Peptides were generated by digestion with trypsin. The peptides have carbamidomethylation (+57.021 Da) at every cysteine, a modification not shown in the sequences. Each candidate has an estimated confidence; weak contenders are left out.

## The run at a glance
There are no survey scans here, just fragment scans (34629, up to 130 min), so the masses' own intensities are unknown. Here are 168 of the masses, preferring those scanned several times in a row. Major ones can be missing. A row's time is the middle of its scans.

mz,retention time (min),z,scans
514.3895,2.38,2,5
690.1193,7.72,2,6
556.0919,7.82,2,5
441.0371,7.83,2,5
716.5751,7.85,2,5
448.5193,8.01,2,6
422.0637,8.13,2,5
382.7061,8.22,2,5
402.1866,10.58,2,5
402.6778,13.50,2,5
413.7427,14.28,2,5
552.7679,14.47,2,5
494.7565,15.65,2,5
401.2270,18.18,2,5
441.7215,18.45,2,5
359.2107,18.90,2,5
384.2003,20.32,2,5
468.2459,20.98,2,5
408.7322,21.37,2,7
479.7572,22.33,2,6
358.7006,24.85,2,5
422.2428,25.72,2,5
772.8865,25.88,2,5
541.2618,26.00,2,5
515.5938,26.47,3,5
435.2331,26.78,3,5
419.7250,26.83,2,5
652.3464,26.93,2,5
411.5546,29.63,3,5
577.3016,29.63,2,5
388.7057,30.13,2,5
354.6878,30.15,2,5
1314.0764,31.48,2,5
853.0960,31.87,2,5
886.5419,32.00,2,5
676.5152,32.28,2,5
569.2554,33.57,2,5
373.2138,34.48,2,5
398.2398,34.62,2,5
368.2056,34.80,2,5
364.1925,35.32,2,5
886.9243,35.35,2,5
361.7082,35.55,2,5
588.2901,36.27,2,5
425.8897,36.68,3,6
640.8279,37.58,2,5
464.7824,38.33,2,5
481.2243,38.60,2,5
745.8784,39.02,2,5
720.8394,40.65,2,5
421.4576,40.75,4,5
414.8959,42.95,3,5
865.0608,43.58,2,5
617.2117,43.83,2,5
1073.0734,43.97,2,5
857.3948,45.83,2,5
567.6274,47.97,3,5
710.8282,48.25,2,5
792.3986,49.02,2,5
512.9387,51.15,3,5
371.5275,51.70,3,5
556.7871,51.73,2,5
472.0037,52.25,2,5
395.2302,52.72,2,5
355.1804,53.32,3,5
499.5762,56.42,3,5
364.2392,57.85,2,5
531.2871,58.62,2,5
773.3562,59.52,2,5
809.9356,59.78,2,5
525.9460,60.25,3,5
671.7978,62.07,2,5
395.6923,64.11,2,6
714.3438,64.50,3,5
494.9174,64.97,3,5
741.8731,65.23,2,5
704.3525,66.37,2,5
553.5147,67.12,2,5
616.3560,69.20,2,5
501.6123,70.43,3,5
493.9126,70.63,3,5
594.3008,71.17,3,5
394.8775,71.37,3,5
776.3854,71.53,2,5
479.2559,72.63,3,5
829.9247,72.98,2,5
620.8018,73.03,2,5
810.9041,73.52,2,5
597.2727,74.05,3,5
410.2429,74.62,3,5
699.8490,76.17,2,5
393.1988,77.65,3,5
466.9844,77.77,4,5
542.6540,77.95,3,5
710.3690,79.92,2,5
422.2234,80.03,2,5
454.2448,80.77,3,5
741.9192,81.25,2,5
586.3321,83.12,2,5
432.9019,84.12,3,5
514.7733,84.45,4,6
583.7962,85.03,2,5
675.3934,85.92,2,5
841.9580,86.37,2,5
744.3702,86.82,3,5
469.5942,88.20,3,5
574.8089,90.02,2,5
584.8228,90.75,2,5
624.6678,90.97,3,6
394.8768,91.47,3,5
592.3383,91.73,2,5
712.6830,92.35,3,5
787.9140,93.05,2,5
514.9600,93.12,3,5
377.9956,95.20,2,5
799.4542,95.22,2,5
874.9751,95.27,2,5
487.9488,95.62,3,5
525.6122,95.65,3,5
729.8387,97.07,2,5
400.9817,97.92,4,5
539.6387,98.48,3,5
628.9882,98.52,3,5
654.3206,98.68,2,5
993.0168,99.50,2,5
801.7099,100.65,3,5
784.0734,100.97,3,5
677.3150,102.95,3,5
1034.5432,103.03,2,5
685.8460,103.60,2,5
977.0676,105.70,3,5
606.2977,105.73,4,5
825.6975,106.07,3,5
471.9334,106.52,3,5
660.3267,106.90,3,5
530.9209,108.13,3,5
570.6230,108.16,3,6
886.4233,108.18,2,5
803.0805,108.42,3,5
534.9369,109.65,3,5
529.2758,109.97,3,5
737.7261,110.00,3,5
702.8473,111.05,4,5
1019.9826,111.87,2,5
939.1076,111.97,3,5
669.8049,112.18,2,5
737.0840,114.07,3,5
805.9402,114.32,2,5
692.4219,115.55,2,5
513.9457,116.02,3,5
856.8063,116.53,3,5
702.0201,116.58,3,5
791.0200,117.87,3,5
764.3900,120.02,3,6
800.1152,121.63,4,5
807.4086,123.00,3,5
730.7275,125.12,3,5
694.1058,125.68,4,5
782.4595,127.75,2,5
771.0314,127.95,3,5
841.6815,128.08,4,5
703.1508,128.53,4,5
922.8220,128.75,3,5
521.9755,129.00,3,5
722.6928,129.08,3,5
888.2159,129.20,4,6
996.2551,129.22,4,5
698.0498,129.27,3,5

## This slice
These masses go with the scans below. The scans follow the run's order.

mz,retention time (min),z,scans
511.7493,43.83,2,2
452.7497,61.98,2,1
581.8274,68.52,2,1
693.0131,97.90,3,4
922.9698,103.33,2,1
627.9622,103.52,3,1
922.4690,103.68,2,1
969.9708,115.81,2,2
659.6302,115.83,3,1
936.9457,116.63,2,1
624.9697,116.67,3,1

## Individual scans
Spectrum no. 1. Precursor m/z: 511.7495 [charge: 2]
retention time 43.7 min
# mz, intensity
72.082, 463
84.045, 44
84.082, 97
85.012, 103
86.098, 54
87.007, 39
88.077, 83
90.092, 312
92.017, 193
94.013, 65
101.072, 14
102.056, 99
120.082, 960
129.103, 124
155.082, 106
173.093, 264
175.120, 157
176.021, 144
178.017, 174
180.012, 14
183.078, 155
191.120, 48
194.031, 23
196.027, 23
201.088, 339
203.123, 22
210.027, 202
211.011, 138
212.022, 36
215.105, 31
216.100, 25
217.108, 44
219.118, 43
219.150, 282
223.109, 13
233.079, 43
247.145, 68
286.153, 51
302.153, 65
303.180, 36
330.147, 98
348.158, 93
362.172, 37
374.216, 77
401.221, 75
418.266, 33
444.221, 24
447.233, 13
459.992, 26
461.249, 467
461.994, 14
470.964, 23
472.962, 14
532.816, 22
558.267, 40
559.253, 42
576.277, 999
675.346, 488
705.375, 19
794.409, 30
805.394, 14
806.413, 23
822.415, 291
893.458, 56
Possible sequences:
1) EAFVDSAQR (confidence 0.99)
Assignments:
175.120 y1
303.180 y2
374.216 y3
461.249 y4
576.277 y5
675.346 y6
822.415 y7
893.458 y8
447.233 y8++
201.088 b2
348.158 b3
286.153 y2-NH3
444.221 y4-NH3
558.267 y5-H2O
559.253 y5-NH3
805.394 y7-NH3
183.078 b2-H2O
330.147 b3-H2O
102.056 a1
173.093 a2
215.105 internal VD
219.150 internal FV-CO
247.145 internal FV
362.172 internal FVD
72.082 immonium V
84.045 immonium E-H2O
101.072 immonium Q
120.082 immonium F

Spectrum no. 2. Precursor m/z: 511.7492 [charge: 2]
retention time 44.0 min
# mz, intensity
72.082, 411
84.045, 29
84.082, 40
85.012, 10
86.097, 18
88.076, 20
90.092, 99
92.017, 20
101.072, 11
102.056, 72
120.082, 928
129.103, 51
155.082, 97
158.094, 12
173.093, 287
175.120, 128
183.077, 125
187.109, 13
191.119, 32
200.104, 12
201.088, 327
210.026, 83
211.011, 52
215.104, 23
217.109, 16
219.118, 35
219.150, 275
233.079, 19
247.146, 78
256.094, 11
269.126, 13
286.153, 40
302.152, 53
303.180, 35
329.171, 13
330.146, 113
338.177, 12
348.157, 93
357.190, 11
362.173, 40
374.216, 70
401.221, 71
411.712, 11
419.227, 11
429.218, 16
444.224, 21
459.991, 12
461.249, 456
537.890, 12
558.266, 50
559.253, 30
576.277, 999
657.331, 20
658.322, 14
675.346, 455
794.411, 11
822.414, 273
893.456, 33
Same precursor as scan 1 and at about the same time. Shared peaks include that scan's y1, y2, y3, y4, y5, y6, y7 and y8.
Possible sequences:
1) EAFVDSAQR (confidence 0.99)
Assignments:
175.120 y1
303.180 y2
374.216 y3
461.249 y4
576.277 y5
675.346 y6
338.177 y6++
822.414 y7
411.712 y7++
893.456 y8
201.088 b2
348.157 b3
158.094 y1-NH3
286.153 y2-NH3
357.190 y3-NH3
444.224 y4-NH3
558.266 y5-H2O
559.253 y5-NH3
657.331 y6-H2O
658.322 y6-NH3
329.171 y6-H2O++
183.077 b2-H2O
330.146 b3-H2O
429.218 b4-H2O
102.056 a1
173.093 a2
187.109 internal VD-CO
200.104 internal AQ
215.104 internal VD
219.150 internal FV-CO
247.146 internal FV
362.173 internal FVD
72.082 immonium V
84.045 immonium E-H2O
101.072 immonium Q
120.082 immonium F

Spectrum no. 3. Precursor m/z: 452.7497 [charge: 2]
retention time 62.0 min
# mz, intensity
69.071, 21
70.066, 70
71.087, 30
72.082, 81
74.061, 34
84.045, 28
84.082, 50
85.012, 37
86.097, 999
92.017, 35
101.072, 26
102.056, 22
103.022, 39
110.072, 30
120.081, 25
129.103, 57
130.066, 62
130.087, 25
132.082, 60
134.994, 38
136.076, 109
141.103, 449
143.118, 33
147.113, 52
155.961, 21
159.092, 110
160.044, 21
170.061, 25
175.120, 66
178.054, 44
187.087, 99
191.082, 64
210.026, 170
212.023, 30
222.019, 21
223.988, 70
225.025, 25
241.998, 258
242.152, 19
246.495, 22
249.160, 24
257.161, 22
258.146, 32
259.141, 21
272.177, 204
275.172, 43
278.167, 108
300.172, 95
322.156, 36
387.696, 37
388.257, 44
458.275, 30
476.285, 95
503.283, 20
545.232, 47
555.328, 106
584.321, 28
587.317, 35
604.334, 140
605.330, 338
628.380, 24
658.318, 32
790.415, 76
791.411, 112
Possible sequences:
1) IWTDLQK with an M+1 precursor (confidence 0.85)
2) none of these (confidence 0.15)
Assignments:
147.113 y1
275.172 y2
388.257 y3
503.283 y4
604.334 y5
790.415 y6
300.172 b2
129.103 y1-H2O
130.087 y1-NH3
257.161 y2-H2O
258.146 y2-NH3
272.177 a2
74.061 immonium T
84.045 immonium Q-NH3
84.082 immonium K-NH3
86.097 immonium L/I
101.072 immonium Q
159.092 immonium W
791.411 y6 isotope

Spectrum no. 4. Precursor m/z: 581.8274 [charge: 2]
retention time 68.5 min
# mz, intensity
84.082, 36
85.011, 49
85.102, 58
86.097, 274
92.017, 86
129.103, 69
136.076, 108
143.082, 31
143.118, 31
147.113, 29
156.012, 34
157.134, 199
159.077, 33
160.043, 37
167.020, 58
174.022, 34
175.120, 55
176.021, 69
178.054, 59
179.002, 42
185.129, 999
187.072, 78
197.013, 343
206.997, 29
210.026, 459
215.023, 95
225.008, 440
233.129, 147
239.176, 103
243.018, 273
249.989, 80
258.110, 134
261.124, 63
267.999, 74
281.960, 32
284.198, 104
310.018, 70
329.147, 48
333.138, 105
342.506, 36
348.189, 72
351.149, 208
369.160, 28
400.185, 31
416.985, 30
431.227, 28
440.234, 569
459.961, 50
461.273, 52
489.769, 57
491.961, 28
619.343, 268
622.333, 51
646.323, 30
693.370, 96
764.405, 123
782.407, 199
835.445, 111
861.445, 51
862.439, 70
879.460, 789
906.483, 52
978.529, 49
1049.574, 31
Possible sequences:
1) IAVPYGTLNSK (confidence 0.99)
Assignments:
147.113 y1
348.189 y3
461.273 y4
619.343 y6
782.407 y7
879.460 y8
440.234 y8++
978.529 y9
489.769 y9++
1049.574 y10
185.129 b2
284.198 b3
129.103 y1-H2O
861.445 y8-H2O
862.439 y8-NH3
431.227 y8-H2O++
157.134 a2
159.077 internal GT
233.129 internal PY-CO
261.124 internal PY
646.323 internal PYGTLN
84.082 immonium K-NH3
86.097 immonium L/I
136.076 immonium Y

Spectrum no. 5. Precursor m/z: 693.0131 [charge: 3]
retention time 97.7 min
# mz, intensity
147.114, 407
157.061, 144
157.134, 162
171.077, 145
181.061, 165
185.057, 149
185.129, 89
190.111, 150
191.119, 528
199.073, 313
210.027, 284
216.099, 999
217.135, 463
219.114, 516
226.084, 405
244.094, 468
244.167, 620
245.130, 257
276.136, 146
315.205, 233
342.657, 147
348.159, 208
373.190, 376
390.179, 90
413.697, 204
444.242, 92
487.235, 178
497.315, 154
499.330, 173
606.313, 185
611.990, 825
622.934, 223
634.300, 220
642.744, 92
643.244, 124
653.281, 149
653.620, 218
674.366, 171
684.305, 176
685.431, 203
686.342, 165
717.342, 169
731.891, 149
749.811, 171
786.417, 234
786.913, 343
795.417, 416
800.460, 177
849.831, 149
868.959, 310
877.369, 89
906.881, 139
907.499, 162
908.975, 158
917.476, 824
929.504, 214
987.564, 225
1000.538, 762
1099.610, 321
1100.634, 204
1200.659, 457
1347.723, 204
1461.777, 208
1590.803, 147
Possible sequences:
1) NEPFQNFTVAEDKLEAPK (confidence 0.99)
Assignments:
147.114 y1
244.167 y2
315.205 y3
444.242 y4
685.431 y6
800.460 y7
929.504 y8
1000.538 y9
1099.610 y10
1200.659 y11
1347.723 y12
674.366 y12++
1461.777 y13
795.417 y14++
868.959 y15++
917.476 y16++
611.990 y16+++
244.094 b2
786.417 y14-H2O++
786.913 y14-NH3++
908.975 y16-NH3++
226.084 b2-H2O
216.099 a2
217.135 internal PF-CO
245.130 internal PF
276.136 internal FQ
373.190 internal PFQ
390.179 internal FQN
487.235 internal PFQN
634.300 internal PFQNF

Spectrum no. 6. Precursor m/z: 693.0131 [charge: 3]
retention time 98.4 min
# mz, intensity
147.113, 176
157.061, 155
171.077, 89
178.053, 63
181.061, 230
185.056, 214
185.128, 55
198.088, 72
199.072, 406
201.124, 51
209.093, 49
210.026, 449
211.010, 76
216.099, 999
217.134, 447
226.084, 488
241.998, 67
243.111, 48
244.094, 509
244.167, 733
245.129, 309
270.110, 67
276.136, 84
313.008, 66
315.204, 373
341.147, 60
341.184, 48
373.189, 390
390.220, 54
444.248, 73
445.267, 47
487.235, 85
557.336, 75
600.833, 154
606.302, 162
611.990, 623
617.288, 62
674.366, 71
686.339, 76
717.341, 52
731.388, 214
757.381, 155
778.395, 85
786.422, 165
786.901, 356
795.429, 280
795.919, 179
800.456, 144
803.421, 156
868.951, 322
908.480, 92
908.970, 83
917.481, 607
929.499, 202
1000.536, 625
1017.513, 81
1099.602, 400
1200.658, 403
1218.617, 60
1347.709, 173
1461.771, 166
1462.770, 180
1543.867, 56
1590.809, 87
The same precursor as scan 5. Shared peaks include that scan's y10, y11, y12, y12++, y13, y15++, y16++ and y16+++.
Possible sequences:
1) NEPFQNFTVAEDKLEAPK (confidence 0.99)
Assignments:
147.113 y1
244.167 y2
315.204 y3
444.248 y4
557.336 y5
800.456 y7
929.499 y8
1000.536 y9
1099.602 y10
1200.658 y11
600.833 y11++
1347.709 y12
674.366 y12++
1461.771 y13
731.388 y13++
868.951 y15++
917.481 y16++
611.990 y16+++
244.094 b2
341.147 b3
786.901 y14-NH3++
908.480 y16-H2O++
908.970 y16-NH3++
226.084 b2-H2O
216.099 a2
201.124 internal TV
217.134 internal PF-CO
243.111 internal QN
245.129 internal PF
276.136 internal FQ
373.189 internal PFQ
487.235 internal PFQN
1462.770 y13 isotope

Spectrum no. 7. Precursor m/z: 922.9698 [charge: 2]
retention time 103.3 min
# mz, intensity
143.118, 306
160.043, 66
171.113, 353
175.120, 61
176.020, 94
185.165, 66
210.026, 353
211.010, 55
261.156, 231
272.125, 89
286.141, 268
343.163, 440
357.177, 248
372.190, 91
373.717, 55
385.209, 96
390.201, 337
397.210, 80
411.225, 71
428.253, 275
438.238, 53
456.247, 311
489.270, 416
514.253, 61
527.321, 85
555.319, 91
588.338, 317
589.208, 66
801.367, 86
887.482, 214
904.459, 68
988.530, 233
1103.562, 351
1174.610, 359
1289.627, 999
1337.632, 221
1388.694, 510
Possible sequences:
1) AVGDLVDADTGEIVVEGGK with an M+1 precursor (confidence 0.99)
Assignments:
261.156 y3
390.201 y4
489.270 y5
588.338 y6
887.482 y9
988.530 y10
1103.562 y11
1174.610 y12
1289.627 y13
1388.694 y14
171.113 b2
343.163 b4
456.247 b5
555.319 b6
372.190 y4-H2O
438.238 b5-H2O
143.118 a2
428.253 a5
527.321 a6
272.125 internal VGD
286.141 internal GDL
385.209 internal VGDL

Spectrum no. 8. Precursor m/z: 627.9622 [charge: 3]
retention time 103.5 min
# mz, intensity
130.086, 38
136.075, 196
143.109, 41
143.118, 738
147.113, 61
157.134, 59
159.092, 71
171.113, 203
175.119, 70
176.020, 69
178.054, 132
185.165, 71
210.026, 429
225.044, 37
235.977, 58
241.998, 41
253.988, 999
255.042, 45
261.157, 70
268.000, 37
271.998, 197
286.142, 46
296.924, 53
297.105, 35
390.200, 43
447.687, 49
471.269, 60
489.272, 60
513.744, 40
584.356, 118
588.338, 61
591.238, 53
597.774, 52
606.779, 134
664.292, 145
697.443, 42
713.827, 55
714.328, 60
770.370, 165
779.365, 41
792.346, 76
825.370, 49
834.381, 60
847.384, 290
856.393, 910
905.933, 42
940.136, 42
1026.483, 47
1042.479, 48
Possible sequences:
1) AVGDLVDADTGEIVVEGGK with a calcium ion in place of two protons (+37.947 Da); the site is not settled (confidence 0.90)
Assignments:
147.113 y1
261.157 y3
390.200 y4
489.272 y5
588.338 y6
1026.483 y10
513.744 y10++
606.779 y12++
664.292 y13++
713.827 y14++
770.370 y15++
905.933 y18++
171.113 b2
130.086 y1-NH3
597.774 y12-H2O++
847.384 y17-H2O++
143.118 a2
286.142 internal GDL
714.328 y14++ isotope

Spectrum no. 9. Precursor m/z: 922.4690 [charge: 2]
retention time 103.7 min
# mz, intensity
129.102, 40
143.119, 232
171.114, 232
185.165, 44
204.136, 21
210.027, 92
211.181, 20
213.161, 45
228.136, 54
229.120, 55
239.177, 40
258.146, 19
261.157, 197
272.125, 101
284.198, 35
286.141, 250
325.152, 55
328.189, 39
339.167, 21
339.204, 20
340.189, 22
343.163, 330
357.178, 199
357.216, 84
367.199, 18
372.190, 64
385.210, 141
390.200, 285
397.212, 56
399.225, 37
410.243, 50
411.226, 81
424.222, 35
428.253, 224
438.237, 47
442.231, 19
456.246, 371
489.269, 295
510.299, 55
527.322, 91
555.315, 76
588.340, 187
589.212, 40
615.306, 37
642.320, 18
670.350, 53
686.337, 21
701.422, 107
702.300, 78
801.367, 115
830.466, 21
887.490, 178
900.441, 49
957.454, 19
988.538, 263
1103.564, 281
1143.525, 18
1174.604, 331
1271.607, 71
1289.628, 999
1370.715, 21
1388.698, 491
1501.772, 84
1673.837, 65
Compared with scan 8, this peptide measures about 37.94 Da lighter. Shared peaks include that scan's b2, y3, y4, y5 and y6. Moved by the same mass: scan 8's y10 to 988.538.
Possible sequences:
1) AVGDLVDADTGEIVVEGGK (confidence 0.99)
Assignments:
204.136 y2
261.157 y3
390.200 y4
489.269 y5
588.340 y6
701.422 y7
830.466 y8
887.490 y9
988.538 y10
1103.564 y11
1174.604 y12
1289.628 y13
1388.698 y14
1501.772 y15
1673.837 y17
171.114 b2
228.136 b3
343.163 b4
456.246 b5
555.315 b6
670.350 b7
957.454 b10
1143.525 b12
129.102 y1-H2O
372.190 y4-H2O
1271.607 y13-H2O
686.337 y14-NH3++
325.152 b4-H2O
438.237 b5-H2O
143.119 a2
428.253 a5
527.322 a6
185.165 internal LV-CO
213.161 internal LV
229.120 internal DL
272.125 internal VGD
286.141 internal GDL
328.189 internal DLV
385.210 internal VGDL
399.225 internal LVDA

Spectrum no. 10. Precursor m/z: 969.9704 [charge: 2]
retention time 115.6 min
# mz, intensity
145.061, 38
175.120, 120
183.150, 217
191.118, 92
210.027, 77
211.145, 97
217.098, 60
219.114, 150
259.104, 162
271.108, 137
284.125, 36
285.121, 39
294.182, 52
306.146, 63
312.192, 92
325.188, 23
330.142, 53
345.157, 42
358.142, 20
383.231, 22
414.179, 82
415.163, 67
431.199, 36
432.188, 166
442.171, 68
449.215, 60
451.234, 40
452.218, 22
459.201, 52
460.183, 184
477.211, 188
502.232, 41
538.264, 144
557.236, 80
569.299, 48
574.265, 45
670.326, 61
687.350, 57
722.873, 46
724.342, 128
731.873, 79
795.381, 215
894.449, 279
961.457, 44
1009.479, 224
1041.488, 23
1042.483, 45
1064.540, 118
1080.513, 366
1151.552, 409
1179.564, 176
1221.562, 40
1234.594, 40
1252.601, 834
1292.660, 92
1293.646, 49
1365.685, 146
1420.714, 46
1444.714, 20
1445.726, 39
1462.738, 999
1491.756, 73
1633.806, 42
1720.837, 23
Possible sequences:
1) FASGNPITAADVAWSFER (confidence 0.99)
Assignments:
175.120 y1
451.234 y3
538.264 y4
724.342 y5
795.381 y6
894.449 y7
1009.479 y8
1080.513 y9
1151.552 y10
1252.601 y11
1365.685 y12
1462.738 y13
731.873 y13++
1633.806 y15
1720.837 y16
219.114 b2
306.146 b3
477.211 b5
574.265 b6
687.350 b7
1234.594 y11-H2O
722.873 y13-H2O++
345.157 b4-H2O
459.201 b5-H2O
460.183 b5-NH3
557.236 b6-NH3
670.326 b7-NH3
191.118 a2
449.215 a5
961.457 precursor-NH3++
145.061 internal SG
183.150 internal PI-CO
211.145 internal PI
259.104 internal SGN
294.182 internal PIT-H2O
312.192 internal PIT
325.188 internal NPI
330.142 internal ASGN
383.231 internal PITA
569.299 internal PITAAD
Probably mixed in: ETAFAQIDGGADLLYAER [z=2] - y10 1064.540, y11 1179.564, y12 1292.660, y13 1420.714, y14 1491.756

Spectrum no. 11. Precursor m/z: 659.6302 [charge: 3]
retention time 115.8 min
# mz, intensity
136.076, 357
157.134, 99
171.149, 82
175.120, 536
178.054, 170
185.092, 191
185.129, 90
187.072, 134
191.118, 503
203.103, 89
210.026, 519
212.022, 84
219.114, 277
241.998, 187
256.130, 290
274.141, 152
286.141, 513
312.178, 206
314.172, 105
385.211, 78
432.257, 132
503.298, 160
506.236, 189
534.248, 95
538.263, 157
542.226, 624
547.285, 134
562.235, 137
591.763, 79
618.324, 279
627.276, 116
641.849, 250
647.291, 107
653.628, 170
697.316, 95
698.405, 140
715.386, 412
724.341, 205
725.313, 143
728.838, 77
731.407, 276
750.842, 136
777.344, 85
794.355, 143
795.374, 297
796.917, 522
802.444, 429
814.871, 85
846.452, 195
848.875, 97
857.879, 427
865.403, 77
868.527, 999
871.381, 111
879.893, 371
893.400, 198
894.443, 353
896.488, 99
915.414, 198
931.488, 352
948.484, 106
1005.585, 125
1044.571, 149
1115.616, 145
Possible sequences:
1) FASGNPITAADVAWSFER, carrying a calcium ion in place of two protons (+37.947 Da) at an undetermined site (confidence 0.40)
2) none of these (confidence 0.60)
Assignments:
175.120 y1
538.263 y4
724.341 y5
795.374 y6
894.443 y7
750.842 y13++
879.893 y16++
915.414 y17++
219.114 b2
871.381 y16-NH3++
191.118 a2
653.628 precursor-H2O+++

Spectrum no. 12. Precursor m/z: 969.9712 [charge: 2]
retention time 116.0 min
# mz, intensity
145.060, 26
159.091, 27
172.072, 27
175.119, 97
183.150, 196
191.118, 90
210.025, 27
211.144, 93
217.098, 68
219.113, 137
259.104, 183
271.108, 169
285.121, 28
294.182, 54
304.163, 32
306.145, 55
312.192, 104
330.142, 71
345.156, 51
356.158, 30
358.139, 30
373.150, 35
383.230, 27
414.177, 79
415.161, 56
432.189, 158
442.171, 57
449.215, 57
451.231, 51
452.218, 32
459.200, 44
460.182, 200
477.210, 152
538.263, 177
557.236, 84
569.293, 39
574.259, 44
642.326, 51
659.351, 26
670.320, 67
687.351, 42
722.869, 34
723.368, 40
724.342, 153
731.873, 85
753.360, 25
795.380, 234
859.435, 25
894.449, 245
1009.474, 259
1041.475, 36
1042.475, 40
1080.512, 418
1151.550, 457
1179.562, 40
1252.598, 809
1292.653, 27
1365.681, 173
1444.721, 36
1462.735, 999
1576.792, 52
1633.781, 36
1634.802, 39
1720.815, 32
The same precursor as scan 10 and at about the same time. Recurring here: that scan's y7, y8, y9, y10, y11, y12, y13 and y13++.
Possible sequences:
1) FASGNPITAADVAWSFER (confidence 0.99)
Assignments:
175.119 y1
304.163 y2
451.231 y3
538.263 y4
724.342 y5
795.380 y6
894.449 y7
1009.474 y8
1080.512 y9
1151.550 y10
1252.598 y11
1365.681 y12
1462.735 y13
731.873 y13++
219.113 b2
306.145 b3
477.210 b5
574.259 b6
687.351 b7
859.435 b9
1444.721 y13-H2O
722.869 y13-H2O++
345.156 b4-H2O
459.200 b5-H2O
460.182 b5-NH3
557.236 b6-NH3
670.320 b7-NH3
191.118 a2
449.215 a5
659.351 a7
145.060 internal SG
172.072 internal GN
183.150 internal PI-CO
211.144 internal PI
259.104 internal SGN
294.182 internal PIT-H2O
312.192 internal PIT
330.142 internal ASGN
356.158 internal SGNP
383.230 internal PITA
569.293 internal PITAAD
159.091 immonium W
723.368 y13-H2O++ isotope

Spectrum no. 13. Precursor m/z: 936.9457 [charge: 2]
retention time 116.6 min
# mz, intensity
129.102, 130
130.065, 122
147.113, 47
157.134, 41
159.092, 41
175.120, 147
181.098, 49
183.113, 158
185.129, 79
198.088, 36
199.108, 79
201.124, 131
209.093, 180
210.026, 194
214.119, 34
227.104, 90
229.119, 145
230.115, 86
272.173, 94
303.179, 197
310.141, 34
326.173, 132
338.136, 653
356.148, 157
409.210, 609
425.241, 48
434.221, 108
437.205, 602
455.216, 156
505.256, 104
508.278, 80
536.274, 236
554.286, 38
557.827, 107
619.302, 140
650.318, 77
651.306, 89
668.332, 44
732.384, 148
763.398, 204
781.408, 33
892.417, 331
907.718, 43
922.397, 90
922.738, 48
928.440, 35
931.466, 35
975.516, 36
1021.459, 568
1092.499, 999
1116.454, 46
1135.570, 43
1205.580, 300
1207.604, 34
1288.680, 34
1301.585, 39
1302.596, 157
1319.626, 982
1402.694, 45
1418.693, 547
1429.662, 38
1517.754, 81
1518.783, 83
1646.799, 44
Possible sequences:
1) EPEVVNLAECLNAMGAR (confidence 0.90)
Assignments:
175.120 y1
303.179 y3
434.221 y4
505.256 y5
619.302 y6
732.384 y7
892.417 y8
1021.459 y9
1092.499 y10
1205.580 y11
1319.626 y12
1418.693 y13
1517.754 y14
1646.799 y15
227.104 b2
356.148 b3
455.216 b4
554.286 b5
668.332 b6
781.408 b7
1302.596 y12-NH3
209.093 b2-H2O
338.136 b3-H2O
437.205 b4-H2O
536.274 b5-H2O
650.318 b6-H2O
651.306 b6-NH3
763.398 b7-H2O
199.108 a2
928.440 precursor-NH3++
157.134 internal LA-CO
185.129 internal LA
201.124 internal EV-CO
214.119 internal VN
229.119 internal EV
326.173 internal PEV
425.241 internal PEVV

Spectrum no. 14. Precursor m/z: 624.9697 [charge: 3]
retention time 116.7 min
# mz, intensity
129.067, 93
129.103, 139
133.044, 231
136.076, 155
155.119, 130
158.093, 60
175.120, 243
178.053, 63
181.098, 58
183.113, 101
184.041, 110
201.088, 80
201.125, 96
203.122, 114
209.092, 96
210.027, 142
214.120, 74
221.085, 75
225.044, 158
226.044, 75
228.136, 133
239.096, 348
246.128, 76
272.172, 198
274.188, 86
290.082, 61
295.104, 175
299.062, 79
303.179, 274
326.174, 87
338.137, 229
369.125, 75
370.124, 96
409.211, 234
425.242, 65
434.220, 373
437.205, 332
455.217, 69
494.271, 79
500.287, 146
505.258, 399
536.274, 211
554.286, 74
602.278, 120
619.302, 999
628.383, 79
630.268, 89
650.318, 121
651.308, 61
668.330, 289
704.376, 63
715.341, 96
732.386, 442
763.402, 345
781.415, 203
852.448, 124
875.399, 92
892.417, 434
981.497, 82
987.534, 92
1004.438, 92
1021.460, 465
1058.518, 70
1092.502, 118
The same neutral mass as scan 13, at another charge and at about the same time. Recurring here: scan 13's y3, y4, y5, y6, y7, y8, y9 and y10.
Possible sequences:
1) EPEVVNLAECLNAMGAR (confidence 0.99)
Assignments:
175.120 y1
303.179 y3
434.220 y4
505.258 y5
619.302 y6
732.386 y7
892.417 y8
1021.460 y9
1092.502 y10
455.217 b4
554.286 b5
668.330 b6
781.415 b7
852.448 b8
981.497 b9
158.093 y1-NH3
602.278 y6-NH3
875.399 y8-NH3
1004.438 y9-NH3
209.092 b2-H2O
338.137 b3-H2O
437.205 b4-H2O
536.274 b5-H2O
650.318 b6-H2O
651.308 b6-NH3
763.402 b7-H2O
129.067 internal GA
201.088 internal AE
214.120 internal VN
228.136 internal NL
290.082 internal EC
326.174 internal PEV
425.242 internal PEVV
133.044 immonium C(cam)

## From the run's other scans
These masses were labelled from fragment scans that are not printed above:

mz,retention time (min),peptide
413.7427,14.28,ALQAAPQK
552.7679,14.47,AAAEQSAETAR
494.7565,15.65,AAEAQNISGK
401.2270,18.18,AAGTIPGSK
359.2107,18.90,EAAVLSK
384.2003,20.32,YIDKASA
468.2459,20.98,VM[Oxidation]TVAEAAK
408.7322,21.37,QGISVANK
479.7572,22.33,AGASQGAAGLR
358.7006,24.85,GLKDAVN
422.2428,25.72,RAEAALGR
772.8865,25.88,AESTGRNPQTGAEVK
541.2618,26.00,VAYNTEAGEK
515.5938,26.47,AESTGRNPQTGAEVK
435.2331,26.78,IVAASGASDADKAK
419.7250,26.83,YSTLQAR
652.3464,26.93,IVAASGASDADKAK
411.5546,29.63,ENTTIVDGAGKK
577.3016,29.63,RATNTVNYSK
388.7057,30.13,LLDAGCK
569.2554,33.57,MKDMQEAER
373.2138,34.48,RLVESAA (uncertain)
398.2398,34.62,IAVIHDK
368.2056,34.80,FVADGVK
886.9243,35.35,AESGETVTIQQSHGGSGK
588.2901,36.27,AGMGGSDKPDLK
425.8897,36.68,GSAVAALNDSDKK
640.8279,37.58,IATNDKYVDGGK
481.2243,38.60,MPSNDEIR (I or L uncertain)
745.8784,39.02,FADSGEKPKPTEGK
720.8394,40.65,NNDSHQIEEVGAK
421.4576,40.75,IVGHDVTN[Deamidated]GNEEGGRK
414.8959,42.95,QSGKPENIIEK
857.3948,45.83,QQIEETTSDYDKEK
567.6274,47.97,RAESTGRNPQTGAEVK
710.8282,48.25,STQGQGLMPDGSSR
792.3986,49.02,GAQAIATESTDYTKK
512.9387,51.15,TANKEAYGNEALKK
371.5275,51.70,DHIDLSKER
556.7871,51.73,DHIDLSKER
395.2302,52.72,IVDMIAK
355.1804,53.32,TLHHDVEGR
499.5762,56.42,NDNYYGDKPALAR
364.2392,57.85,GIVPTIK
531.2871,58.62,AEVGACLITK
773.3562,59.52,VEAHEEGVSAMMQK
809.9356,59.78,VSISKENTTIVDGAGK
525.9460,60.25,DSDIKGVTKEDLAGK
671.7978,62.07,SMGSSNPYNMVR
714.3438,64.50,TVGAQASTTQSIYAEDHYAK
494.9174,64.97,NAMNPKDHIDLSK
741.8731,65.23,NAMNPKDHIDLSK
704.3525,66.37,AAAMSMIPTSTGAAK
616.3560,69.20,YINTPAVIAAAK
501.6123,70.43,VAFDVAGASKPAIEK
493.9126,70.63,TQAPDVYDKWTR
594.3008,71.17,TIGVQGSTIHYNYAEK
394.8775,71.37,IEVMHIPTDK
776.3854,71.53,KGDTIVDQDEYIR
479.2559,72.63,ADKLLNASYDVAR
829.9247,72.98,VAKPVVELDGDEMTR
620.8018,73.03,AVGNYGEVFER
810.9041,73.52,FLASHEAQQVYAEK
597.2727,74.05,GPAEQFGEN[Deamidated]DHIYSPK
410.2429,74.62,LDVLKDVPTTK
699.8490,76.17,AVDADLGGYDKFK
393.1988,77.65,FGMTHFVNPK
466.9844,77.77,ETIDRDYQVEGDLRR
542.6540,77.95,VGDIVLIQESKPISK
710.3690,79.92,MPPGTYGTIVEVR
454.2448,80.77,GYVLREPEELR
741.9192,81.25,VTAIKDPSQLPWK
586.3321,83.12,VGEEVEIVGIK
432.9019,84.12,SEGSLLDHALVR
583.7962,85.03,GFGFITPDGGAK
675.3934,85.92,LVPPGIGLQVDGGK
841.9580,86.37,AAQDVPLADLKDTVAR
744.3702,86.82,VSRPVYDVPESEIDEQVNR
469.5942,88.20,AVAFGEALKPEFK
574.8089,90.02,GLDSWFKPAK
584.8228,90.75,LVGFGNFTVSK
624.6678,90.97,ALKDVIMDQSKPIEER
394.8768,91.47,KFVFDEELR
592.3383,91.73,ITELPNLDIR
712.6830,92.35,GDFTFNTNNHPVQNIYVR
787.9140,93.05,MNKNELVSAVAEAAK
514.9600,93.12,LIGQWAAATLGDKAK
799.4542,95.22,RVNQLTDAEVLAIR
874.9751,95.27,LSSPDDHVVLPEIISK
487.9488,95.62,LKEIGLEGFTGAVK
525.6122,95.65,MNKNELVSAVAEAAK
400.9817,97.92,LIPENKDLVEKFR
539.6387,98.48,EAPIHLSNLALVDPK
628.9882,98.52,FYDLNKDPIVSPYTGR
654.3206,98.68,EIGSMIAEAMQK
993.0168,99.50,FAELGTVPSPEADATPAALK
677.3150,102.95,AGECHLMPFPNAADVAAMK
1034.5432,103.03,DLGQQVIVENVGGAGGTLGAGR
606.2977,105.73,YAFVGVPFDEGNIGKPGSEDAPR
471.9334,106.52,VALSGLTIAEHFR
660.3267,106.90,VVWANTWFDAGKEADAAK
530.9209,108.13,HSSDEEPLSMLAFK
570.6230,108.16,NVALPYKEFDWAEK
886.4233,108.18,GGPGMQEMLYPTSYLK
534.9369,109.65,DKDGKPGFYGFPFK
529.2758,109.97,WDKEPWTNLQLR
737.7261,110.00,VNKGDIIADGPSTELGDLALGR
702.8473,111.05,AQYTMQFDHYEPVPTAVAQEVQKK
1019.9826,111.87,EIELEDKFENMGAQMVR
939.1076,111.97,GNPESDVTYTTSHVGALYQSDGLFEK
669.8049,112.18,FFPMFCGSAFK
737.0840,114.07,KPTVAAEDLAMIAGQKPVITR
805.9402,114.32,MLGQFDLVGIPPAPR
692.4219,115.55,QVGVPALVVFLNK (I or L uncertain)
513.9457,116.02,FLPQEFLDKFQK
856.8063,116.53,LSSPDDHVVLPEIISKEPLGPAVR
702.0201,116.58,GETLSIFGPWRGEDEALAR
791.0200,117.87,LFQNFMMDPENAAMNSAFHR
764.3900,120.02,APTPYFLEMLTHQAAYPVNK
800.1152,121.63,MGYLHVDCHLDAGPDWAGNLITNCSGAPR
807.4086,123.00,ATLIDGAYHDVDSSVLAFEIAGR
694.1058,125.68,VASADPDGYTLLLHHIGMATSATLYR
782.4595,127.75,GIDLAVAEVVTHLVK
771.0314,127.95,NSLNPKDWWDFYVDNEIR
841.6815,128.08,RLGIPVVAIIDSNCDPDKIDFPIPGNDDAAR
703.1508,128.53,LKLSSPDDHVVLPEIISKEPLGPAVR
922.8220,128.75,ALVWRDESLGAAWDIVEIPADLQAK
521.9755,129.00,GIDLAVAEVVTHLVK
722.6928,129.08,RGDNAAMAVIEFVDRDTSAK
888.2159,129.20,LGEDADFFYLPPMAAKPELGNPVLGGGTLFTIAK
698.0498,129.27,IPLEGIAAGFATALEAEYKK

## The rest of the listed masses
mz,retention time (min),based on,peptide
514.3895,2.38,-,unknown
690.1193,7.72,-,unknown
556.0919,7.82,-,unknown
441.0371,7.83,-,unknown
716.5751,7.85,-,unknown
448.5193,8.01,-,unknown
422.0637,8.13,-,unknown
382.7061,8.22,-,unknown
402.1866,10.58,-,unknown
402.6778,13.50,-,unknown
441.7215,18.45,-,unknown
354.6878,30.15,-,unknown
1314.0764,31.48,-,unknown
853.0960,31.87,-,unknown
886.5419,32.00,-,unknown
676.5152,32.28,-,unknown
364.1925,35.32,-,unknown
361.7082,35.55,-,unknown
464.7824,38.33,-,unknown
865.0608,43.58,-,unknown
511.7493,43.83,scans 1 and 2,EAFVDSAQR
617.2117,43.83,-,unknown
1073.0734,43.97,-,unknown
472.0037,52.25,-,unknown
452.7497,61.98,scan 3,IWTDLQK with an M+1 precursor
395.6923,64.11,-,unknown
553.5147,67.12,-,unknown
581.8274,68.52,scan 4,IAVPYGTLNSK
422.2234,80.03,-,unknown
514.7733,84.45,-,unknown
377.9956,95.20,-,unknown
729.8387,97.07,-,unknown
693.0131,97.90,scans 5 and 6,NEPFQNFTVAEDKLEAPK
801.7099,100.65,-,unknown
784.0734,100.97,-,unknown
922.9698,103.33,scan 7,AVGDLVDADTGEIVVEGGK with an M+1 precursor
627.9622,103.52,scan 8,"AVGDLVDADTGEIVVEGGK and a calcium ion in place of two protons (+37.947 Da), position not fixed by the fragments"
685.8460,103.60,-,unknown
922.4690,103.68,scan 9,AVGDLVDADTGEIVVEGGK
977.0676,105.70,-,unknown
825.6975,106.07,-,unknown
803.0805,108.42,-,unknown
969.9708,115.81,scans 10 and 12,FASGNPITAADVAWSFER
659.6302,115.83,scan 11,FASGNPITAADVAWSFER with a calcium ion in place of two protons (+37.947 Da) (unlocalised) (only a guess)
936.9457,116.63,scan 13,EPEVVNLAECLNAMGAR
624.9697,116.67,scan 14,EPEVVNLAECLNAMGAR
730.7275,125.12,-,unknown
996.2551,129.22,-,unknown